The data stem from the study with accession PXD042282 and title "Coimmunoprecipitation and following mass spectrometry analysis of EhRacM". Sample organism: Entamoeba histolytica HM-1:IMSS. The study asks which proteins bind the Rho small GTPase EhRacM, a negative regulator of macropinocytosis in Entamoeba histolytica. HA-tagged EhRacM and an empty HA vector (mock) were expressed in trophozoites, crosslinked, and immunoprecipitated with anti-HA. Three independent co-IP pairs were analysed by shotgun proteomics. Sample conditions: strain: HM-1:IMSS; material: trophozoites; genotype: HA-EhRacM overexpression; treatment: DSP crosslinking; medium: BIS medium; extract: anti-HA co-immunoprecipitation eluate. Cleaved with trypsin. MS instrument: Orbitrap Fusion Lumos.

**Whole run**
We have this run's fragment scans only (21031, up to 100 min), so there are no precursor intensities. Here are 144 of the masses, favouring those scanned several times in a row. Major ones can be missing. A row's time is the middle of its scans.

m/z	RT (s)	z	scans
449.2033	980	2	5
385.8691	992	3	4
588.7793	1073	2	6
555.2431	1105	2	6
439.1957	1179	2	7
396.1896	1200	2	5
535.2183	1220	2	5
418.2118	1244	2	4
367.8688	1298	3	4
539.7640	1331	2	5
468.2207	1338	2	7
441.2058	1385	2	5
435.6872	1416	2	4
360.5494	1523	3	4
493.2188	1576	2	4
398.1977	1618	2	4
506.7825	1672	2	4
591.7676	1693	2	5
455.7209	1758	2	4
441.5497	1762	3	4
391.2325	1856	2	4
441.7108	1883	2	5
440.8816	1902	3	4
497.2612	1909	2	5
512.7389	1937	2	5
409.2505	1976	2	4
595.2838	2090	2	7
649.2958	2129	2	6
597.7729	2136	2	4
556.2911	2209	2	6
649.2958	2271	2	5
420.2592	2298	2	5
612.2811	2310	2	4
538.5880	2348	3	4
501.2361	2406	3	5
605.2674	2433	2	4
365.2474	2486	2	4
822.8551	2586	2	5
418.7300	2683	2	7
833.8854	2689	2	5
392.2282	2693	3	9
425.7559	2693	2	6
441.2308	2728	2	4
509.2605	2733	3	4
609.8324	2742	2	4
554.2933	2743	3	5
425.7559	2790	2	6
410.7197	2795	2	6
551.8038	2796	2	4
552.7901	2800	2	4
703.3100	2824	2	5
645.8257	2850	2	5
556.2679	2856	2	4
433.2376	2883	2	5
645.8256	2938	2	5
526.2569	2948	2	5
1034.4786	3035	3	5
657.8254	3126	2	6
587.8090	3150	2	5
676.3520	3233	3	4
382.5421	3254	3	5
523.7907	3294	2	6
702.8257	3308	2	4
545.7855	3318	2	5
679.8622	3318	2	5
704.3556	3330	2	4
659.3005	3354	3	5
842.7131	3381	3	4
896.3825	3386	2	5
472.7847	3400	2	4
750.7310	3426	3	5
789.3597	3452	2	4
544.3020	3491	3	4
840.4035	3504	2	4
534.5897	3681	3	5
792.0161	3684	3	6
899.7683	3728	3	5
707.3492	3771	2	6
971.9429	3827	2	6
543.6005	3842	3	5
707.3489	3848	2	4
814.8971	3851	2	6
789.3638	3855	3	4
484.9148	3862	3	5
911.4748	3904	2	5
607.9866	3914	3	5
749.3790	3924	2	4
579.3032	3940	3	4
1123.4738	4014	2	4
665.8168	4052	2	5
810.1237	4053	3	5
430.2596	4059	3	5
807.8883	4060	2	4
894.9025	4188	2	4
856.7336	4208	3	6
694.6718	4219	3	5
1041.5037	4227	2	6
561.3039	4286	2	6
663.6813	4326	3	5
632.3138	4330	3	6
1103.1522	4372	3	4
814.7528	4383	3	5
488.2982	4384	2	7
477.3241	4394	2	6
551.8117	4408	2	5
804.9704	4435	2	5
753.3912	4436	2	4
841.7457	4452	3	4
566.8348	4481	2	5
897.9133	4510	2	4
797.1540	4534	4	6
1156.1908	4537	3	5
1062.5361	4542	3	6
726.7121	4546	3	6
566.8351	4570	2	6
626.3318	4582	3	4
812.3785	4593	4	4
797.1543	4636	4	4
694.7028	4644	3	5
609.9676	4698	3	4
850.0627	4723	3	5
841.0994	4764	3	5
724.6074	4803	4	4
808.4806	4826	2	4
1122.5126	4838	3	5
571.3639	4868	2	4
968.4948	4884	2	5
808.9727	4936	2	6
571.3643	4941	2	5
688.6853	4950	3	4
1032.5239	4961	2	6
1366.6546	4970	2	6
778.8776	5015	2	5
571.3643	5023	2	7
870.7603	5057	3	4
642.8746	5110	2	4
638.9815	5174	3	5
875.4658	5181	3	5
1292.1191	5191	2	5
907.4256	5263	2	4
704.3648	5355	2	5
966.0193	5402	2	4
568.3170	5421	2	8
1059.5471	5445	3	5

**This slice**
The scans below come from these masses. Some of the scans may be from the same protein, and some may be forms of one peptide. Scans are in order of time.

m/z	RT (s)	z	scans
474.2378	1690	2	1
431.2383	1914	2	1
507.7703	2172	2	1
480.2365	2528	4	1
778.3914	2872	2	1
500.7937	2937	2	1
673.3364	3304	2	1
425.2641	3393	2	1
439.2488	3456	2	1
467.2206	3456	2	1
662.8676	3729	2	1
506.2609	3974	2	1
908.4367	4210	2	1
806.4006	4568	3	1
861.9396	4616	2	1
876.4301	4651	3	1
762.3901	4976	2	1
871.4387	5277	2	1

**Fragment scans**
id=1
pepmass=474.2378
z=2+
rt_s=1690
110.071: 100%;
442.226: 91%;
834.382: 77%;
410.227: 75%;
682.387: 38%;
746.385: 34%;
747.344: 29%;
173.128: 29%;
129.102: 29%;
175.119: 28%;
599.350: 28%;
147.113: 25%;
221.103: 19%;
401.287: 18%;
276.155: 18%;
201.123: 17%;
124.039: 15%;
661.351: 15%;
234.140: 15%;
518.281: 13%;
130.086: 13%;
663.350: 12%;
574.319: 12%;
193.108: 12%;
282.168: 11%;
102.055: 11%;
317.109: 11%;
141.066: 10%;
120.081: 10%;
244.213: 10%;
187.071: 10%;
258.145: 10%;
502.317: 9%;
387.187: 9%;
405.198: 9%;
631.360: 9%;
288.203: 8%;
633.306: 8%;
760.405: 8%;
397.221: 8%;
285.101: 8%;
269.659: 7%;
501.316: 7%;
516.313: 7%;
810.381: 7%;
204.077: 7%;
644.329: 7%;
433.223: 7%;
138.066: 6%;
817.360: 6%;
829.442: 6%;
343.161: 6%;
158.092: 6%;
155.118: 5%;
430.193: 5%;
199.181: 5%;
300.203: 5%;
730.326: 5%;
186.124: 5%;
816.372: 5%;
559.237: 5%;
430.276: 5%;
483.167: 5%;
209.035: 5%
Assignment: LSNDLEEK
Certainty: confident, 99%
Could also be: none
Marked peaks:
- 834.38: y7
- 747.34: y6
- 173.13: a2
- 129.10: y1-H2O
- 147.11: y1
- 276.16: y2
- 201.12: b2
- 518.28: y4
- 130.09: y1-NH3
- 102.06: E immonium
- 317.11: int. SND
- 258.15: y2-H2O
- 387.19: y3-H2O
- 405.20: y3
- 633.31: y5
- 817.36: y7-NH3
- 343.16: int. NDL
- 430.19: b4
- 730.33: y6-NH3
- 816.37: y7-H2O
Probable co-eluting peptide: HM(ox)M(ox)DLLR (2+), giving y1 175.12, b2 285.10, y2 288.20, y3 401.29, y4 516.31, y5 663.35, y6 810.38

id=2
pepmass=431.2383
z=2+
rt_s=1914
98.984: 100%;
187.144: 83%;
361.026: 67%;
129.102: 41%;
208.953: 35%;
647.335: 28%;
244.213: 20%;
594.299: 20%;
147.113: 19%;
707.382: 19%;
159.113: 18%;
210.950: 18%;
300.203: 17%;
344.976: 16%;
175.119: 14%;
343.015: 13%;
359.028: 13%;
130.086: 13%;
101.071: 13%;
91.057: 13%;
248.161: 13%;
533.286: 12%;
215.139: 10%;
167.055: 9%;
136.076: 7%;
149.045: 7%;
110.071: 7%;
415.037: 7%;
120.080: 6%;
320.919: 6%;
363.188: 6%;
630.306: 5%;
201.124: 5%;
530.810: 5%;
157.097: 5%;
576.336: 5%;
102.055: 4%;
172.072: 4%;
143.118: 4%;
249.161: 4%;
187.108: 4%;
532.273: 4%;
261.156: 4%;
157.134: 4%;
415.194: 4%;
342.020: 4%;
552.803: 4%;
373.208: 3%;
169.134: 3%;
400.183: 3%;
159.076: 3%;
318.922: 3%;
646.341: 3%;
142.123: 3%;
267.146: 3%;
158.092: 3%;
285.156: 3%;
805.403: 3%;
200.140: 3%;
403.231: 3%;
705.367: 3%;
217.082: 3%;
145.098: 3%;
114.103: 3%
Assignment: TLNGLDTK
Certainty: confident, 99%
Could also be: none
Marked peaks:
- 187.14: a2
- 129.10: y1-H2O
- 647.34: y6
- 147.11: y1
- 130.09: y1-NH3
- 248.16: y2
- 215.14: b2
- 363.19: y3
- 630.31: y6-NH3
- 400.18: int. NGLD
- 285.16: int. LNG

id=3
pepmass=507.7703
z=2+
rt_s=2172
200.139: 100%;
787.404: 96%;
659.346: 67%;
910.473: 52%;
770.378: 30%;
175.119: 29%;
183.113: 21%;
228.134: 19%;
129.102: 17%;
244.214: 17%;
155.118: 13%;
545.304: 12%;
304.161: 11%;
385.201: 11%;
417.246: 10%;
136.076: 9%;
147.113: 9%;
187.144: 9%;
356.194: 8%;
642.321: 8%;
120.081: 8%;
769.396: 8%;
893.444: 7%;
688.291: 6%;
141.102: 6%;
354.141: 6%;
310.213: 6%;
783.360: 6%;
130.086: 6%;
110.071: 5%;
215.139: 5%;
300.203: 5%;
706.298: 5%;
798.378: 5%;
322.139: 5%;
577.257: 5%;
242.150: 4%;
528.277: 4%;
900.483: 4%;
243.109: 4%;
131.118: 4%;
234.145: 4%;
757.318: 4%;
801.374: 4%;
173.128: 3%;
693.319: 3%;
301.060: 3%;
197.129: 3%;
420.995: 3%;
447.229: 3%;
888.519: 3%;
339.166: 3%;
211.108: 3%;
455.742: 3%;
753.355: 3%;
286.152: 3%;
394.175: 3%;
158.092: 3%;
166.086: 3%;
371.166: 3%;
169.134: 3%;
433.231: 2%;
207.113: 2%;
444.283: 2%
Assignment: NLQNQLER
Certainty: confident, 99%
Could also be: none
Marked peaks:
- 200.14: a2
- 787.40: y6
- 659.35: y5
- 770.38: y6-NH3
- 175.12: y1
- 228.13: b2
- 545.30: y4
- 304.16: y2
- 385.20: y6-H2O++
- 417.25: y3
- 356.19: b3
- 642.32: y5-NH3
- 769.40: y6-H2O
- 242.15: int. LQ
- 528.28: y4-NH3
- 900.48: y7
- 243.11: int. QN
- 339.17: b3-NH3
- 211.11: b2-NH3
- 286.15: y2-H2O
- 158.09: y1-NH3
- 371.17: int. QNQ

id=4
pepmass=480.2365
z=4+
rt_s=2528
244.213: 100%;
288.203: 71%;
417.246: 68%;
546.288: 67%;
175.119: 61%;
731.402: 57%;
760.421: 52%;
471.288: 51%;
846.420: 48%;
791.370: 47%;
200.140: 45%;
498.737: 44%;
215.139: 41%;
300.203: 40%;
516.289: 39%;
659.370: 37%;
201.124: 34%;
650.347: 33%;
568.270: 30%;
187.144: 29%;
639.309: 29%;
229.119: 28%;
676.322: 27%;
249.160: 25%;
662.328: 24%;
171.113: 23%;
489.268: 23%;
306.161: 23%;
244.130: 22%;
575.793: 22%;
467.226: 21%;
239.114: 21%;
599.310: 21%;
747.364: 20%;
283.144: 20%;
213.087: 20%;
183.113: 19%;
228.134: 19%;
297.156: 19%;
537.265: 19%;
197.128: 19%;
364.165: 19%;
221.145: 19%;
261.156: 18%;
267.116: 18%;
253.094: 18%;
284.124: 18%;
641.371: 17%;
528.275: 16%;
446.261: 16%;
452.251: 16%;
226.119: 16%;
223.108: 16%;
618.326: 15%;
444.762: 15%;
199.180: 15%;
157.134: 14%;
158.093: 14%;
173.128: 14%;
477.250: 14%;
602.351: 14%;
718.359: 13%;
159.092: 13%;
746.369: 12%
Assignment: LTHDTAEM(ox)DKTLEELR
Certainty: confident, 99%
Could also be: none
Marked peaks:
- 288.20: y2
- 417.25: y3
- 546.29: y4
- 175.12: y1
- 760.42: y6
- 215.14: b2
- 659.37: y5
- 568.27: b5
- 187.14: a2
- 639.31: b6
- 575.79: y9++
- 467.23: b4
- 197.13: b2-H2O
- 528.28: y4-H2O
- 444.76: y7++
- 158.09: y1-NH3

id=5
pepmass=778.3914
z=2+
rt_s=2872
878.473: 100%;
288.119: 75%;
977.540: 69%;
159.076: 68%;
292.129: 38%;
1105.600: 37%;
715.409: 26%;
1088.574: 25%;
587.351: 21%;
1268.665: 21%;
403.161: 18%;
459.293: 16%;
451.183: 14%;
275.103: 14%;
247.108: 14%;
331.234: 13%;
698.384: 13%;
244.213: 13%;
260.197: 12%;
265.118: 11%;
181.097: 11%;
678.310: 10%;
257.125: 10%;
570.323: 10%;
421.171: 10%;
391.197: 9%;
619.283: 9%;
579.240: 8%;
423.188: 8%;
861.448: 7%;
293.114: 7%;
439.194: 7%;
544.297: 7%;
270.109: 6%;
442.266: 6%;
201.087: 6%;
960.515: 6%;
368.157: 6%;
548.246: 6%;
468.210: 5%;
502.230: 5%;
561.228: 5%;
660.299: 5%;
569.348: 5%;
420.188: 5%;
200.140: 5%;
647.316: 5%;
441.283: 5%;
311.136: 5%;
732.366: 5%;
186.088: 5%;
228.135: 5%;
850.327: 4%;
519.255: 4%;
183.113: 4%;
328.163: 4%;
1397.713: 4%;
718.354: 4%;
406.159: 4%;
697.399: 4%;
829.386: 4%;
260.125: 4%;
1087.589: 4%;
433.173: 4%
Assignment: SAEYQVYQQQALK
Certainty: confident, 99%
Could also be: none
Marked peaks:
- 878.47: y7
- 288.12: b3
- 977.54: y8
- 159.08: b2
- 292.13: int. YQ
- 1105.60: y9
- 715.41: y6
- 1088.57: y9-NH3
- 587.35: y5
- 1268.67: y10
- 403.16: int. EYQ-H2O
- 459.29: y4
- 451.18: b4
- 275.10: int. EY-H2O
- 331.23: y3
- 698.38: y6-NH3
- 260.20: y2
- 265.12: int. EY-CO
- 678.31: b6
- 257.13: int. QQ
- 570.32: y5-NH3
- 421.17: int. EYQ
- 391.20: int. YQV
- 579.24: b5
- 423.19: a4
- 861.45: y7-NH3
- 293.11: int. EY
- 270.11: b3-H2O
- 442.27: y4-NH3
- 201.09: int. AE
- 960.52: y8-NH3
- 548.25: int. YQQQ
- 561.23: b5-H2O
- 660.30: b6-H2O
- 420.19: int. YQQ
- 200.14: int. QV-CO
- 441.28: y4-H2O
- 228.14: int. QV
- 519.26: int. QVYQ
- 328.16: int. QQA
- 1397.71: y11
- 260.13: a3
- 433.17: b4-H2O

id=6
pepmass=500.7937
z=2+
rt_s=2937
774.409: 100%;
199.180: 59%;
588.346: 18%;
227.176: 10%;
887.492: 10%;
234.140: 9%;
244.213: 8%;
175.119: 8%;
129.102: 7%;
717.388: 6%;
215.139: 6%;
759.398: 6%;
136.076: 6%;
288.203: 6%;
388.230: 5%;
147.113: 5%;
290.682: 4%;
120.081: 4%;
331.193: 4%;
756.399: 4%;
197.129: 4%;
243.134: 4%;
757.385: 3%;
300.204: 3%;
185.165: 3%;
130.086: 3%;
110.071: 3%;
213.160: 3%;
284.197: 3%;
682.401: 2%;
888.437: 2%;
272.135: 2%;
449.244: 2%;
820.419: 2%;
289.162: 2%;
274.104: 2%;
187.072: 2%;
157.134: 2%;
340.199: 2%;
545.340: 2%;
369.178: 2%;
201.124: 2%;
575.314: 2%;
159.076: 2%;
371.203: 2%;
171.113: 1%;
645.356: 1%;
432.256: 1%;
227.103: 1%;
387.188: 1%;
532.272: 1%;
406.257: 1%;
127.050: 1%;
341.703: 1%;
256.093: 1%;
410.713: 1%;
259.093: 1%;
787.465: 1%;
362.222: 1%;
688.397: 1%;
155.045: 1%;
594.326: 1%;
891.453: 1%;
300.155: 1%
Assignment: LIGESIVNR
Certainty: confident, 99%
Could also be: none
Marked peaks:
- 774.41: y7
- 199.18: a2
- 588.35: y5
- 227.18: b2
- 887.49: y8
- 175.12: y1
- 717.39: y6
- 388.23: y3
- 756.40: y7-H2O
- 757.39: y7-NH3
- 185.17: int. IV-CO
- 213.16: int. IV
- 284.20: b3
- 272.14: y2-NH3
- 289.16: y2
- 274.10: int. GES
- 187.07: int. GE
- 201.12: int. SI
- 159.08: int. GE-CO
- 371.20: y3-NH3
- 171.11: int. IG
- 387.19: int. IGES
- 256.09: int. GES-H2O
- 300.16: int. IGE
Probable co-eluting peptide: IENLEDIR (2+), giving b2 243.13, y2 288.20, y4 532.27, y5 645.36, y6 759.40, y7 888.44

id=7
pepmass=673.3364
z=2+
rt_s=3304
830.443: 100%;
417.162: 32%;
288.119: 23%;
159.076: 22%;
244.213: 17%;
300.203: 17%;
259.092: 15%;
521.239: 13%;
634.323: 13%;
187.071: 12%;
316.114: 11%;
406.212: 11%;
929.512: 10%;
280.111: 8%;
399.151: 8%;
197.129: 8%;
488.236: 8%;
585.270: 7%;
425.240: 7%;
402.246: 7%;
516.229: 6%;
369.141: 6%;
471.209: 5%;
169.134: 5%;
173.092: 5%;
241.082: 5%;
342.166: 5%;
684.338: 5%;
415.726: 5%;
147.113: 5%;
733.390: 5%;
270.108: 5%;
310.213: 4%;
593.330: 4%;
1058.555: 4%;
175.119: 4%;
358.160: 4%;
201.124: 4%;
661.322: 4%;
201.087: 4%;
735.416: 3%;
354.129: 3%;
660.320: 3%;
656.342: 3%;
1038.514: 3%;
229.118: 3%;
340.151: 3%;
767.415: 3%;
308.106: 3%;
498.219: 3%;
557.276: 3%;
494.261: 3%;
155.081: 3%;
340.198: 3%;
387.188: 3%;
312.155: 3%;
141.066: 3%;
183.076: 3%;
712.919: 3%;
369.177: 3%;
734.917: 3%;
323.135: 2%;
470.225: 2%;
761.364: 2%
Assignment: TGEEVPVIDC(cam)VK
Certainty: confident, 99%
Could also be: none
Marked peaks:
- 830.44: y7
- 417.16: b4
- 288.12: b3
- 159.08: b2
- 259.09: int. EE
- 521.24: y4
- 634.32: y5
- 187.07: int. GE
- 316.11: int. GEE
- 406.21: y3
- 929.51: y8
- 399.15: b4-H2O
- 197.13: int. VP
- 488.24: a5
- 585.27: int. PVIDC(cam)
- 425.24: int. EVPV
- 516.23: b5
- 169.13: int. VP-CO
- 241.08: int. EE-H2O
- 684.34: int. PVIDC(cam)V
- 415.73: y7++
- 147.11: y1
- 733.39: y6
- 270.11: b3-H2O
- 310.21: int. PVI
- 1058.56: y9
- 358.16: int. EEV
- 201.12: int. EV-CO
- 229.12: int. EV
- 340.15: int. EEV-H2O
- 498.22: b5-H2O
- 141.07: b2-H2O

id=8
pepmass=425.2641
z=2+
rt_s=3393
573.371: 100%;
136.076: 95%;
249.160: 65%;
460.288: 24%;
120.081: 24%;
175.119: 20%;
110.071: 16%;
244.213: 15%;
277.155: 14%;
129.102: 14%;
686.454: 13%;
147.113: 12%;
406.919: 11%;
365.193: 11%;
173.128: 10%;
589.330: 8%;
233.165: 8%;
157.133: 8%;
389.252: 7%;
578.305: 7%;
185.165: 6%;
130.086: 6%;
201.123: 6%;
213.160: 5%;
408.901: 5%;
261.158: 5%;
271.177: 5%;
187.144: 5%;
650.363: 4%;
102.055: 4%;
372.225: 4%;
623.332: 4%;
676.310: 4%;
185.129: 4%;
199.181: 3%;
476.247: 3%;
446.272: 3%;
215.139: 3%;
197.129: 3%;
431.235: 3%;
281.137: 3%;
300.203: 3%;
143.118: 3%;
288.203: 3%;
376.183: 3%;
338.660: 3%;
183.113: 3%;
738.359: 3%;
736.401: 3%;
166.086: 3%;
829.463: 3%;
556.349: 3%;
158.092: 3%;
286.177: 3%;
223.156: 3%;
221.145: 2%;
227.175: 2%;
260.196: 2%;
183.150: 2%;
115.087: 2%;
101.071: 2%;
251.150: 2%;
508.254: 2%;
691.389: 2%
Assignment: YILATLR
Certainty: confident, 99%
Could also be: none
Marked peaks:
- 573.37: y5
- 136.08: Y immonium
- 249.16: a2
- 460.29: y4
- 175.12: y1
- 277.16: b2
- 686.45: y6
- 157.13: int. LA-CO
- 389.25: y3
- 271.18: y2-NH3
- 187.14: int. TL-CO
- 372.23: b3-H2O
- 185.13: int. LA
- 199.18: int. IL-CO
- 215.14: int. TL
- 197.13: int. TL-H2O
- 288.20: y2
- 556.35: y5-NH3
- 158.09: y1-NH3
- 286.18: int. LAT
- 227.18: int. IL

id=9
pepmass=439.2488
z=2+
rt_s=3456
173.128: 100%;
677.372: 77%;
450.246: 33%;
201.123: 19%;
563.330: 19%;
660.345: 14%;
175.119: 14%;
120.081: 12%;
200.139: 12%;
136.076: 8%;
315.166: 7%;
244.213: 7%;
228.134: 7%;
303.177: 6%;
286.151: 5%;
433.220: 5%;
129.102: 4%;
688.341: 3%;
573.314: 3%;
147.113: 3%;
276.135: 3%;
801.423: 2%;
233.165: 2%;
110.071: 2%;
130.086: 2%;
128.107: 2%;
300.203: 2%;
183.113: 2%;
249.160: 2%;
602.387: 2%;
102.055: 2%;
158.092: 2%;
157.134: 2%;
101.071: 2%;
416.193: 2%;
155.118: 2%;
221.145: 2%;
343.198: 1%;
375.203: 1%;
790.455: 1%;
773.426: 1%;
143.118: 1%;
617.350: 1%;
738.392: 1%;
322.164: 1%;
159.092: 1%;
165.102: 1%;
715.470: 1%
Assignment: SLNIFQR
Certainty: confident, 99%
Could also be: none
Marked peaks:
- 173.13: a2
- 677.37: y5
- 450.25: y3
- 201.12: b2
- 563.33: y4
- 660.35: y5-NH3
- 175.12: y1
- 120.08: F immonium
- 200.14: int. LN-CO
- 315.17: b3
- 228.13: int. LN
- 303.18: y2
- 286.15: y2-NH3
- 433.22: y3-NH3
- 276.14: int. FQ
- 183.11: b2-H2O
- 158.09: y1-NH3
- 101.07: Q immonium
- 375.20: int. NIF
- 790.46: y6
- 773.43: y6-NH3

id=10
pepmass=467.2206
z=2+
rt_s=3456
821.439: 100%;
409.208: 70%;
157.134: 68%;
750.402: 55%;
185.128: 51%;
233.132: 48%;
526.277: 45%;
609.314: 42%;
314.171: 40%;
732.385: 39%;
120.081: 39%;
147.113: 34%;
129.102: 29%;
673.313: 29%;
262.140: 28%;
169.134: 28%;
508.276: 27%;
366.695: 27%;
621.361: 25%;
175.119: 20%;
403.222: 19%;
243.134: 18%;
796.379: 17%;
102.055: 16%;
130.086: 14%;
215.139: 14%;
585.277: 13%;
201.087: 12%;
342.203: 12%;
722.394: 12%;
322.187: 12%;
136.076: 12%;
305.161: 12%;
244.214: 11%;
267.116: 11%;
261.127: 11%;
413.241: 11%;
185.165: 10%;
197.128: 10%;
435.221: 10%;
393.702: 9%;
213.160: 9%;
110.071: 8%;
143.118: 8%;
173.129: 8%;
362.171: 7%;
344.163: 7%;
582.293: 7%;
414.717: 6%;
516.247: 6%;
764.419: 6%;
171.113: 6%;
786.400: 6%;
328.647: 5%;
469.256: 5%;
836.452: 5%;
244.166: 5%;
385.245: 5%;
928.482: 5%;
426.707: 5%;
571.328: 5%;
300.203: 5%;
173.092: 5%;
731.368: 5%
Assignment: M(ox)LM(ox)GFFR
Certainty: confident, 99%
Could also be: none
Marked peaks:
- 233.13: a2
- 526.28: y4
- 609.31: y5-CH4SO
- 120.08: F immonium
- 673.31: y5
- 175.12: y1
- 722.39: y6-CH4SO
- 322.19: y2
- 305.16: y2-NH3
- 261.13: b2
- 197.13: b2-CH4SO
- 435.22: prec-CH4SO++
- 393.70: y6++
- 344.16: b3-CH4SO
- 786.40: y6
- 328.65: y5-NH3++
- 469.26: y3
Probable co-eluting peptide: IAELVFDK (2+), giving y1 147.11, b2 185.13, y2 262.14, b3 314.17, y3 409.21, y4 508.28, y5 621.36, y6 750.40, y7 821.44

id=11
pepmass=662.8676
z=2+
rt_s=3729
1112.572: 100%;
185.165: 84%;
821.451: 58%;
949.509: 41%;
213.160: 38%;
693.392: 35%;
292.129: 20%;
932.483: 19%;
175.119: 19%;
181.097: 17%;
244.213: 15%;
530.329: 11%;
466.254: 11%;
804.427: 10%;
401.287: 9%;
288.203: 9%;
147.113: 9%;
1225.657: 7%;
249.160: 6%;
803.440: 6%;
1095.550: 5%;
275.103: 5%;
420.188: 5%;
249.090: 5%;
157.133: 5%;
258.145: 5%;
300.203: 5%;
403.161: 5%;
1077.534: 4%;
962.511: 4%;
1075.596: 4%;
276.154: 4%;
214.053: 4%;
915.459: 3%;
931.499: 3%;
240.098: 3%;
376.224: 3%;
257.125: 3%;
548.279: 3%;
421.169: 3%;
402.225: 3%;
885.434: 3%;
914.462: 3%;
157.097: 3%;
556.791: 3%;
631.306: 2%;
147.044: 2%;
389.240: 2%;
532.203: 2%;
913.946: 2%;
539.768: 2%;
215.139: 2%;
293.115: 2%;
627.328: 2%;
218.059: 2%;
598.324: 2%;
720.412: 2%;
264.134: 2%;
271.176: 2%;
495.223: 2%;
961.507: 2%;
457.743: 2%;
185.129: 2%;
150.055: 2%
Assignment: VIYQQYEILR
Certainty: confident, 99%
Could also be: none
Marked peaks:
- 1112.57: y8
- 185.17: a2
- 821.45: y6
- 949.51: y7
- 213.16: b2
- 693.39: y5
- 292.13: int. YQ
- 932.48: y7-NH3
- 175.12: y1
- 530.33: y4
- 466.25: y7-H2O++
- 804.43: y6-NH3
- 401.29: y3
- 288.20: y2
- 1225.66: y9
- 803.44: y6-H2O
- 1095.55: y8-NH3
- 275.10: int. YE-H2O
- 420.19: int. YQQ
- 403.16: int. QYE-H2O
- 931.50: y7-H2O
- 376.22: b3
- 257.13: int. QQ
- 548.28: y8-NH3++
- 421.17: int. QYE
- 402.23: y6-H2O++
- 556.79: y8++
- 293.12: int. YE
- 264.13: int. YQ-CO
- 271.18: y2-NH3

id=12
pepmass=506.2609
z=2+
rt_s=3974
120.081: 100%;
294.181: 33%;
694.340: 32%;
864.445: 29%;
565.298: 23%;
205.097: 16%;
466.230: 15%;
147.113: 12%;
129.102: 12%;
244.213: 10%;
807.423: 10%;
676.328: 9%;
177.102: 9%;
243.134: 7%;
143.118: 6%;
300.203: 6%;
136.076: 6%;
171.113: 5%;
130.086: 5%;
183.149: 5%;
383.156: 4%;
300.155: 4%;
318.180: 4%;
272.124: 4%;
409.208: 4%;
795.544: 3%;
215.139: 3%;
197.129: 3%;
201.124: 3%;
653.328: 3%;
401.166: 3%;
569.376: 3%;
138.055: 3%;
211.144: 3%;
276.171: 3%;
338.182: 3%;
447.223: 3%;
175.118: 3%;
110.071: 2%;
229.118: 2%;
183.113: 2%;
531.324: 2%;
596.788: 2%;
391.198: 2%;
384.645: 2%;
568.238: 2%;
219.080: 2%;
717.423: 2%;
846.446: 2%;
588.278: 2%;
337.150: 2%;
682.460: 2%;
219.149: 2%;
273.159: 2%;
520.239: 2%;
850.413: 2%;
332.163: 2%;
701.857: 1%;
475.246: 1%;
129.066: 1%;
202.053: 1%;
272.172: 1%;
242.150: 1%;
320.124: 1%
Assignment: FGIEVGDFK
Certainty: confident, 99%
Could also be: none
Marked peaks:
- 120.08: F immonium
- 294.18: y2
- 694.34: y6
- 864.45: y8
- 565.30: y5
- 205.10: b2
- 466.23: y4
- 147.11: y1
- 129.10: y1-H2O
- 807.42: y7
- 676.33: y6-H2O
- 177.10: a2
- 243.13: int. IE
- 143.12: int. GI-CO
- 171.11: int. GI
- 130.09: y1-NH3
- 300.16: int. GIE
- 318.18: b3
- 272.12: int. VGD
- 409.21: y3
- 215.14: int. IE-CO
- 201.12: int. EV-CO
- 401.17: int. EVGD
- 276.17: y2-H2O
- 447.22: b4
- 229.12: int. EV
- 391.20: y3-H2O
- 320.12: int. GDF

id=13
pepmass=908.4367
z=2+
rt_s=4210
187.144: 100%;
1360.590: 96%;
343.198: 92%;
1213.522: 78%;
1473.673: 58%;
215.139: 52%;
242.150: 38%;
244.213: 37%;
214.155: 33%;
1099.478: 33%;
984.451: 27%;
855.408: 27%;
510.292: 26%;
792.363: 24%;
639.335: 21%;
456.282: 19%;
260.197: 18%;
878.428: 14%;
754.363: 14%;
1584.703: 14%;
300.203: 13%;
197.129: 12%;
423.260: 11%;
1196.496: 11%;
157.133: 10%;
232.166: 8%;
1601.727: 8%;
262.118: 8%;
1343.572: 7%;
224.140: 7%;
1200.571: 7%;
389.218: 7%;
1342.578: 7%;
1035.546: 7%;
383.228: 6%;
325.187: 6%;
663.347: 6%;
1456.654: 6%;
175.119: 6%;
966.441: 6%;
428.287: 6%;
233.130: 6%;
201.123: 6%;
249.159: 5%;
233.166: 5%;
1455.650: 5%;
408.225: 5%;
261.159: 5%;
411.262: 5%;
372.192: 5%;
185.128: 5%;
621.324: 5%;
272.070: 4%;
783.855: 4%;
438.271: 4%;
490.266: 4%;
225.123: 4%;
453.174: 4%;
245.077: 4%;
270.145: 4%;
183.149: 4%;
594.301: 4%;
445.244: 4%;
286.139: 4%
Assignment: TLQLFNDETDESYLK
Certainty: confident, 99%
Could also be: none
Marked peaks:
- 187.14: a2
- 1360.59: y11
- 343.20: b3
- 1213.52: y10
- 1473.67: y12
- 215.14: b2
- 242.15: int. LQ
- 214.16: int. LQ-CO
- 1099.48: y9
- 984.45: y8
- 855.41: y7
- 510.29: y4
- 792.36: y13-H2O++
- 639.34: y5
- 456.28: b4
- 260.20: y2
- 754.36: y6
- 1584.70: y13-NH3
- 197.13: b2-H2O
- 423.26: y3
- 1196.50: y10-NH3
- 1601.73: y13
- 262.12: int. FN
- 1343.57: y11-NH3
- 389.22: int. QLF
- 1342.58: y11-H2O
- 325.19: b3-H2O
- 1456.65: y12-NH3
- 966.44: y8-H2O
- 428.29: a4
- 233.17: int. LF-CO
- 261.16: int. LF
- 621.32: y5-H2O
- 438.27: b4-H2O
- 245.08: int. DE

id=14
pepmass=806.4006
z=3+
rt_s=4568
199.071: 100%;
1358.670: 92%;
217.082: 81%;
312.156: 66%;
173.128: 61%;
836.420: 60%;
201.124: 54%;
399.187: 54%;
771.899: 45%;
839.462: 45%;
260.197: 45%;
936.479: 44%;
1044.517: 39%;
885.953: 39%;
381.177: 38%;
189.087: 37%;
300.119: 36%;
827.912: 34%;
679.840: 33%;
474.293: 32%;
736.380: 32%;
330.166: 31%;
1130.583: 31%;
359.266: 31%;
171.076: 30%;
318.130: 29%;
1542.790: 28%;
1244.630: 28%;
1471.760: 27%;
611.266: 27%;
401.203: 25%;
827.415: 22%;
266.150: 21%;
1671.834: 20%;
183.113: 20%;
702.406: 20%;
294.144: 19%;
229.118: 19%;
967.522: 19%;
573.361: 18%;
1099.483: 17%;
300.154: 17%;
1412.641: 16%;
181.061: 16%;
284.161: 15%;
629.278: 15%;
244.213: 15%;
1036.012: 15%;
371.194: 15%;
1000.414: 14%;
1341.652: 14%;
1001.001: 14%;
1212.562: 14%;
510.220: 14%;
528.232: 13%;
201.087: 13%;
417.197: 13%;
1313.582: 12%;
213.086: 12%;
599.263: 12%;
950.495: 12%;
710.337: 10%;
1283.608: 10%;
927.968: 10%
Assignment: ESLSETVEAINNYQHEVDVLK
Certainty: confident, 99%
Could also be: none
Marked peaks:
- 199.07: b2-H2O
- 1358.67: y11
- 217.08: b2
- 312.16: b3-H2O
- 173.13: int. SL-CO
- 836.42: y14++
- 201.12: int. SL
- 399.19: b4-H2O
- 771.90: y13++
- 839.46: y7
- 260.20: y2
- 936.48: y16++
- 1044.52: y18++
- 885.95: y15++
- 189.09: a2
- 300.12: int. SET-H2O
- 827.91: y14-NH3++
- 679.84: y11++
- 474.29: y4
- 736.38: y12++
- 330.17: b3
- 1130.58: y9
- 359.27: y3
- 318.13: int. SET
- 1542.79: y13
- 1244.63: y10
- 1471.76: y12
- 401.20: int. TVEA
- 827.42: y14-H2O++
- 1671.83: y14
- 183.11: int. SL-H2O
- 702.41: y6
- 229.12: int. VE
- 967.52: y8
- 573.36: y5
- 300.15: int. VEA
- 629.28: b6-H2O
- 1036.01: y18-NH3++
- 1341.65: y11-NH3
- 1001.00: y17++
- 528.23: b5-H2O
- 201.09: int. EA
- 417.20: b4
- 950.50: y8-NH3
- 927.97: y16-NH3++

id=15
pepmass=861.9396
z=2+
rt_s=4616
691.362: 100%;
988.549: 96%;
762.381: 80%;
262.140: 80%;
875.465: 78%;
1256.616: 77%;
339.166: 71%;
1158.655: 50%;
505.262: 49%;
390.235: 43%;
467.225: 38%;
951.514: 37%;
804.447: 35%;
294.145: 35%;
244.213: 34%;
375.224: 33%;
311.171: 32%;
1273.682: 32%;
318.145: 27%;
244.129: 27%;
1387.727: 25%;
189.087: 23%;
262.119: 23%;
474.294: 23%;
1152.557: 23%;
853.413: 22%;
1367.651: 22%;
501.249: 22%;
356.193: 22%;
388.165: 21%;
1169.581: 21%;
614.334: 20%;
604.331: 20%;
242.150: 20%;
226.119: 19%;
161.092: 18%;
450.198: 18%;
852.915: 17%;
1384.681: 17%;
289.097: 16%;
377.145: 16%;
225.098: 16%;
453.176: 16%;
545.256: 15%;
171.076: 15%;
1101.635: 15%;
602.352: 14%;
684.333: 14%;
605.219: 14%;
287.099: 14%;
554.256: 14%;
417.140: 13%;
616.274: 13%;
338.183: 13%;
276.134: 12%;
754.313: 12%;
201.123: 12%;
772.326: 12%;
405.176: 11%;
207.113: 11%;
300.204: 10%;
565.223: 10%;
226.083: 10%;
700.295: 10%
Assignment: TSFNDGLLIC(cam)QVIDK
Certainty: confident, 99%
Could also be: none
Marked peaks:
- 988.55: y8
- 762.38: y6
- 262.14: y2
- 875.47: y7
- 1158.66: y10
- 375.22: y3
- 1273.68: y11
- 318.15: b3-H2O
- 244.13: y2-H2O
- 1387.73: y12
- 189.09: b2
- 474.29: y4
- 501.25: int. IC(cam)QV
- 388.17: int. C(cam)QV
- 161.09: a2
- 450.20: b4
- 377.15: int. FND
- 171.08: b2-H2O
- 1101.64: y9
- 602.35: y5
- 605.22: b6-NH3
- 287.10: int. NDG
- 565.22: b5

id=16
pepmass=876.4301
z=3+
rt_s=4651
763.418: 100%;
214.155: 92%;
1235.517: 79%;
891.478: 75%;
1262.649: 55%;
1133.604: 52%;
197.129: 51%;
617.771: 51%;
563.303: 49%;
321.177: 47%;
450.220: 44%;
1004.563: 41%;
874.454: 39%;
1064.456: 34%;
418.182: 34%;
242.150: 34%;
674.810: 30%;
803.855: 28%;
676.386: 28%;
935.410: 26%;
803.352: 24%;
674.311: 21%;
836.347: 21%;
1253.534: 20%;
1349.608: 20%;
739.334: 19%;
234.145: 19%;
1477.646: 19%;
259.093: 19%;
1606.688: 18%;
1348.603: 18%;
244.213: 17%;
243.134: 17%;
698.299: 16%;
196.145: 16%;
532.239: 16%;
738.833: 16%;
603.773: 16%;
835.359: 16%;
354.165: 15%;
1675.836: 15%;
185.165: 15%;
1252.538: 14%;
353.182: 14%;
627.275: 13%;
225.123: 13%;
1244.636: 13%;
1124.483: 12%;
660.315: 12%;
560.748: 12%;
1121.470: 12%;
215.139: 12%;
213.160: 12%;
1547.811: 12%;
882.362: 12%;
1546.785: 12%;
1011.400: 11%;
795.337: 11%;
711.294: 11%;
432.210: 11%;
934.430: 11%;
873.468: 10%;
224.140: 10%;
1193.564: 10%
Assignment: QIESEEHVEGNIEEIQSLLESSK
Certainty: confident, 99%
Could also be: none
Marked peaks:
- 763.42: y7
- 214.16: a2
- 1235.52: b11-NH3
- 891.48: y8
- 1262.65: y11
- 1133.60: y10
- 617.77: b11-H2O++
- 563.30: y5
- 321.18: y3
- 450.22: y4
- 1004.56: y9
- 874.45: y8-NH3
- 1064.46: b9-NH3
- 418.18: b7-H2O++
- 242.15: b2
- 674.81: b12-NH3++
- 803.86: b14-H2O++ 13C
- 676.39: y6
- 935.41: b8-NH3
- 803.35: b14-H2O++
- 674.31: b12-H2O++
- 836.35: b7-NH3
- 1253.53: b11 13C
- 1349.61: b12-NH3 13C
- 739.33: b13-H2O++ 13C
- 234.15: y2
- 1477.65: b13-NH3
- 259.09: int. EE
- 1606.69: b14-NH3
- 1348.60: b12-NH3
- 243.13: int. IE
- 698.30: b6-H2O
- 532.24: b9-H2O++
- 738.83: b13-H2O++
- 835.36: b7-H2O
- 354.17: b3-NH3
- 1675.84: y15
- 1252.54: b11
- 353.18: b3-H2O
- 225.12: b2-NH3
- 1244.64: y11-H2O
- 560.75: b10-H2O++
- 1121.47: b10-NH3
- 215.14: int. IE-CO
- 1546.79: y14
- 432.21: y4-H2O
- 934.43: b8-H2O
- 873.47: y8-H2O
- 224.14: b2-H2O
- 1193.56: y21++

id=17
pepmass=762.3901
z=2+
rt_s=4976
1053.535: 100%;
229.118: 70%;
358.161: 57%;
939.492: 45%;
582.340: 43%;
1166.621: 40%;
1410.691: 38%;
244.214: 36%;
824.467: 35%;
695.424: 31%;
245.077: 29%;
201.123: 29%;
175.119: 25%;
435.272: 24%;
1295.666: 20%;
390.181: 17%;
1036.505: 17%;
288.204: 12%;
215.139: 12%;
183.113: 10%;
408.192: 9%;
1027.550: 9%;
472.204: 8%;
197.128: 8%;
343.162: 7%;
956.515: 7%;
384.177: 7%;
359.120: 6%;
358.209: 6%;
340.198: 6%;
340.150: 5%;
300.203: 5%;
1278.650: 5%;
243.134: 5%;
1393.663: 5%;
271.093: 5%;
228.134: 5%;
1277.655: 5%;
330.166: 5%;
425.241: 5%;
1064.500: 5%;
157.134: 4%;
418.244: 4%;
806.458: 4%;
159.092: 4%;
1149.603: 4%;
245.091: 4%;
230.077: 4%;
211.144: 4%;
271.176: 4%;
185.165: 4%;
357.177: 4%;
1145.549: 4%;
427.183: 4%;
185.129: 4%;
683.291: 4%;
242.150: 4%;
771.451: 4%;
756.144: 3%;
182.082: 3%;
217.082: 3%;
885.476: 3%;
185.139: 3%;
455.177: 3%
Assignment: IDELNDEIFFLR
Certainty: confident, 99%
Could also be: none
Marked peaks:
- 1053.54: y8
- 229.12: b2
- 358.16: b3
- 939.49: y7
- 582.34: y4
- 1166.62: y9
- 1410.69: y11
- 824.47: y6
- 695.42: y5
- 245.08: int. DE
- 201.12: a2
- 175.12: y1
- 435.27: y3
- 1295.67: y10
- 1036.51: y8-NH3
- 288.20: y2
- 215.14: int. EL-CO
- 472.20: int. DELN
- 343.16: int. LND
- 359.12: int. NDE
- 340.15: b3-H2O
- 1278.65: y10-H2O 13C
- 243.13: int. EL
- 1393.66: y11-NH3
- 228.13: int. LN
- 1277.66: y10-H2O
- 330.17: a3
- 418.24: y3-NH3
- 806.46: y6-H2O
- 1149.60: y9-NH3
- 230.08: int. ND
- 271.18: y2-NH3
- 357.18: int. ELN
- 683.29: b6-NH3
- 217.08: int. DE-CO

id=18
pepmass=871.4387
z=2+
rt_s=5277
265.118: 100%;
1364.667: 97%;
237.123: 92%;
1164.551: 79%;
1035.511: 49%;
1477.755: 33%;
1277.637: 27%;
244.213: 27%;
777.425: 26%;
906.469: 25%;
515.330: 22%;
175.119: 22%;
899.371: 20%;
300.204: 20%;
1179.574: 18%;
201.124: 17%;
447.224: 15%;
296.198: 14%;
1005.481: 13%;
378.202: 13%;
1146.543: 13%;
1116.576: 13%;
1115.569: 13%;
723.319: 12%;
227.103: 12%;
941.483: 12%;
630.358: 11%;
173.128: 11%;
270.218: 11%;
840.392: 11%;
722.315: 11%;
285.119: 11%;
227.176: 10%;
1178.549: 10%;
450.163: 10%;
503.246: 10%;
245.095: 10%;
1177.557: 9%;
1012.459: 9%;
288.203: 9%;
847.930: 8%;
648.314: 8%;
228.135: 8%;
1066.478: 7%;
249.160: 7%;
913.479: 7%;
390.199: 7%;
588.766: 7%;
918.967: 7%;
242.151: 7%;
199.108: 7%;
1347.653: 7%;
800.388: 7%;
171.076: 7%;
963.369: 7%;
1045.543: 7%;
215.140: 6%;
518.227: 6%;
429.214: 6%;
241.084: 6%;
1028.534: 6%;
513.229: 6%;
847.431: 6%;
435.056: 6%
Assignment: TYISLEEEFDNLLR
Certainty: confident, 99%
Could also be: none
Marked peaks:
- 265.12: b2
- 1364.67: y11
- 237.12: a2
- 1164.55: y9
- 1035.51: y8
- 1477.76: y12
- 1277.64: y10
- 777.43: y6
- 906.47: y7
- 515.33: y4
- 175.12: y1
- 201.12: int. IS
- 447.22: b4-H2O
- 378.20: b3
- 1146.54: y9-H2O
- 630.36: y5
- 173.13: int. IS-CO
- 227.18: int. LL
- 288.20: y2
- 228.14: int. NL
- 1347.65: y11-NH3

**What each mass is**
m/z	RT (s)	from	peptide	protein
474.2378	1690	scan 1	LSNDLEEK	Calponin-homology (CH) domain-containing protein (C4M4E1)
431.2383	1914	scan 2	TLNGLDTK	Calponin-homology (CH) domain-containing protein (C4M4E1)
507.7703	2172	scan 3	NLQNQLER	Calponin-homology (CH) domain-containing protein (C4M4E1)
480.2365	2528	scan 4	LTHDTAEM(ox)DKTLEELR	Calponin-homology (CH) domain-containing protein (C4M4E1)
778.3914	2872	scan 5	SAEYQVYQQQALK	Calponin-homology (CH) domain-containing protein (C4M4E1)
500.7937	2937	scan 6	LIGESIVNR	Calponin-homology (CH) domain-containing protein (C4M4E1)
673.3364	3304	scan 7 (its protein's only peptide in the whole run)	TGEEVPVIDC(cam)VK	rpl27a-3 (rests on one peptide)
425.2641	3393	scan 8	YILATLR	Ras GTPase-activating protein, putative (C4M955)
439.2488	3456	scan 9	SLNIFQR	Calponin-homology (CH) domain-containing protein (C4M4E1)
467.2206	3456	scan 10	M(ox)LM(ox)GFFR	Calponin-homology (CH) domain-containing protein (C4M4E1)
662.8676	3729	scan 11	VIYQQYEILR	Calponin-homology (CH) domain-containing protein (C4M4E1)
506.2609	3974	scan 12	FGIEVGDFK	Calponin-homology (CH) domain-containing protein (C4M4E1)
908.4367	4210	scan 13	TLQLFNDETDESYLK	Ras GTPase-activating protein, putative (C4M955)
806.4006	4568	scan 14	ESLSETVEAINNYQHEVDVLK	Calponin-homology (CH) domain-containing protein (C4M4E1)
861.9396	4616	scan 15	TSFNDGLLIC(cam)QVIDK	Calponin-homology (CH) domain-containing protein (C4M4E1)
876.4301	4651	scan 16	QIESEEHVEGNIEEIQSLLESSK	Calponin-homology (CH) domain-containing protein (C4M4E1)
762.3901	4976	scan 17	IDELNDEIFFLR	Ras GTPase-activating protein, putative (C4M955)
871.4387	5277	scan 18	TYISLEEEFDNLLR	Calponin-homology (CH) domain-containing protein (C4M4E1)

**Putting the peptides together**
- Scans 1, 2, 3, 4, 5, 6, 9, 10, 11, 12, 14, 15, 16 and 18: 14 peptides of Calponin-homology (CH) domain-containing protein (EHI_156420, C4M4E1). These scans cover residues 25-34, 76-88, 113-129, 135-169, 174-196, 199-206, 209-216, 241-256, 299-322, 341-347 and 380-386 of its 401 residues.
- Scans 8, 13 and 17: 3 peptides of Ras GTPase-activating protein, putative (EHI_139970, C4M955). These scans cover residues 182-188, 360-374 and 390-401 of its 497 residues.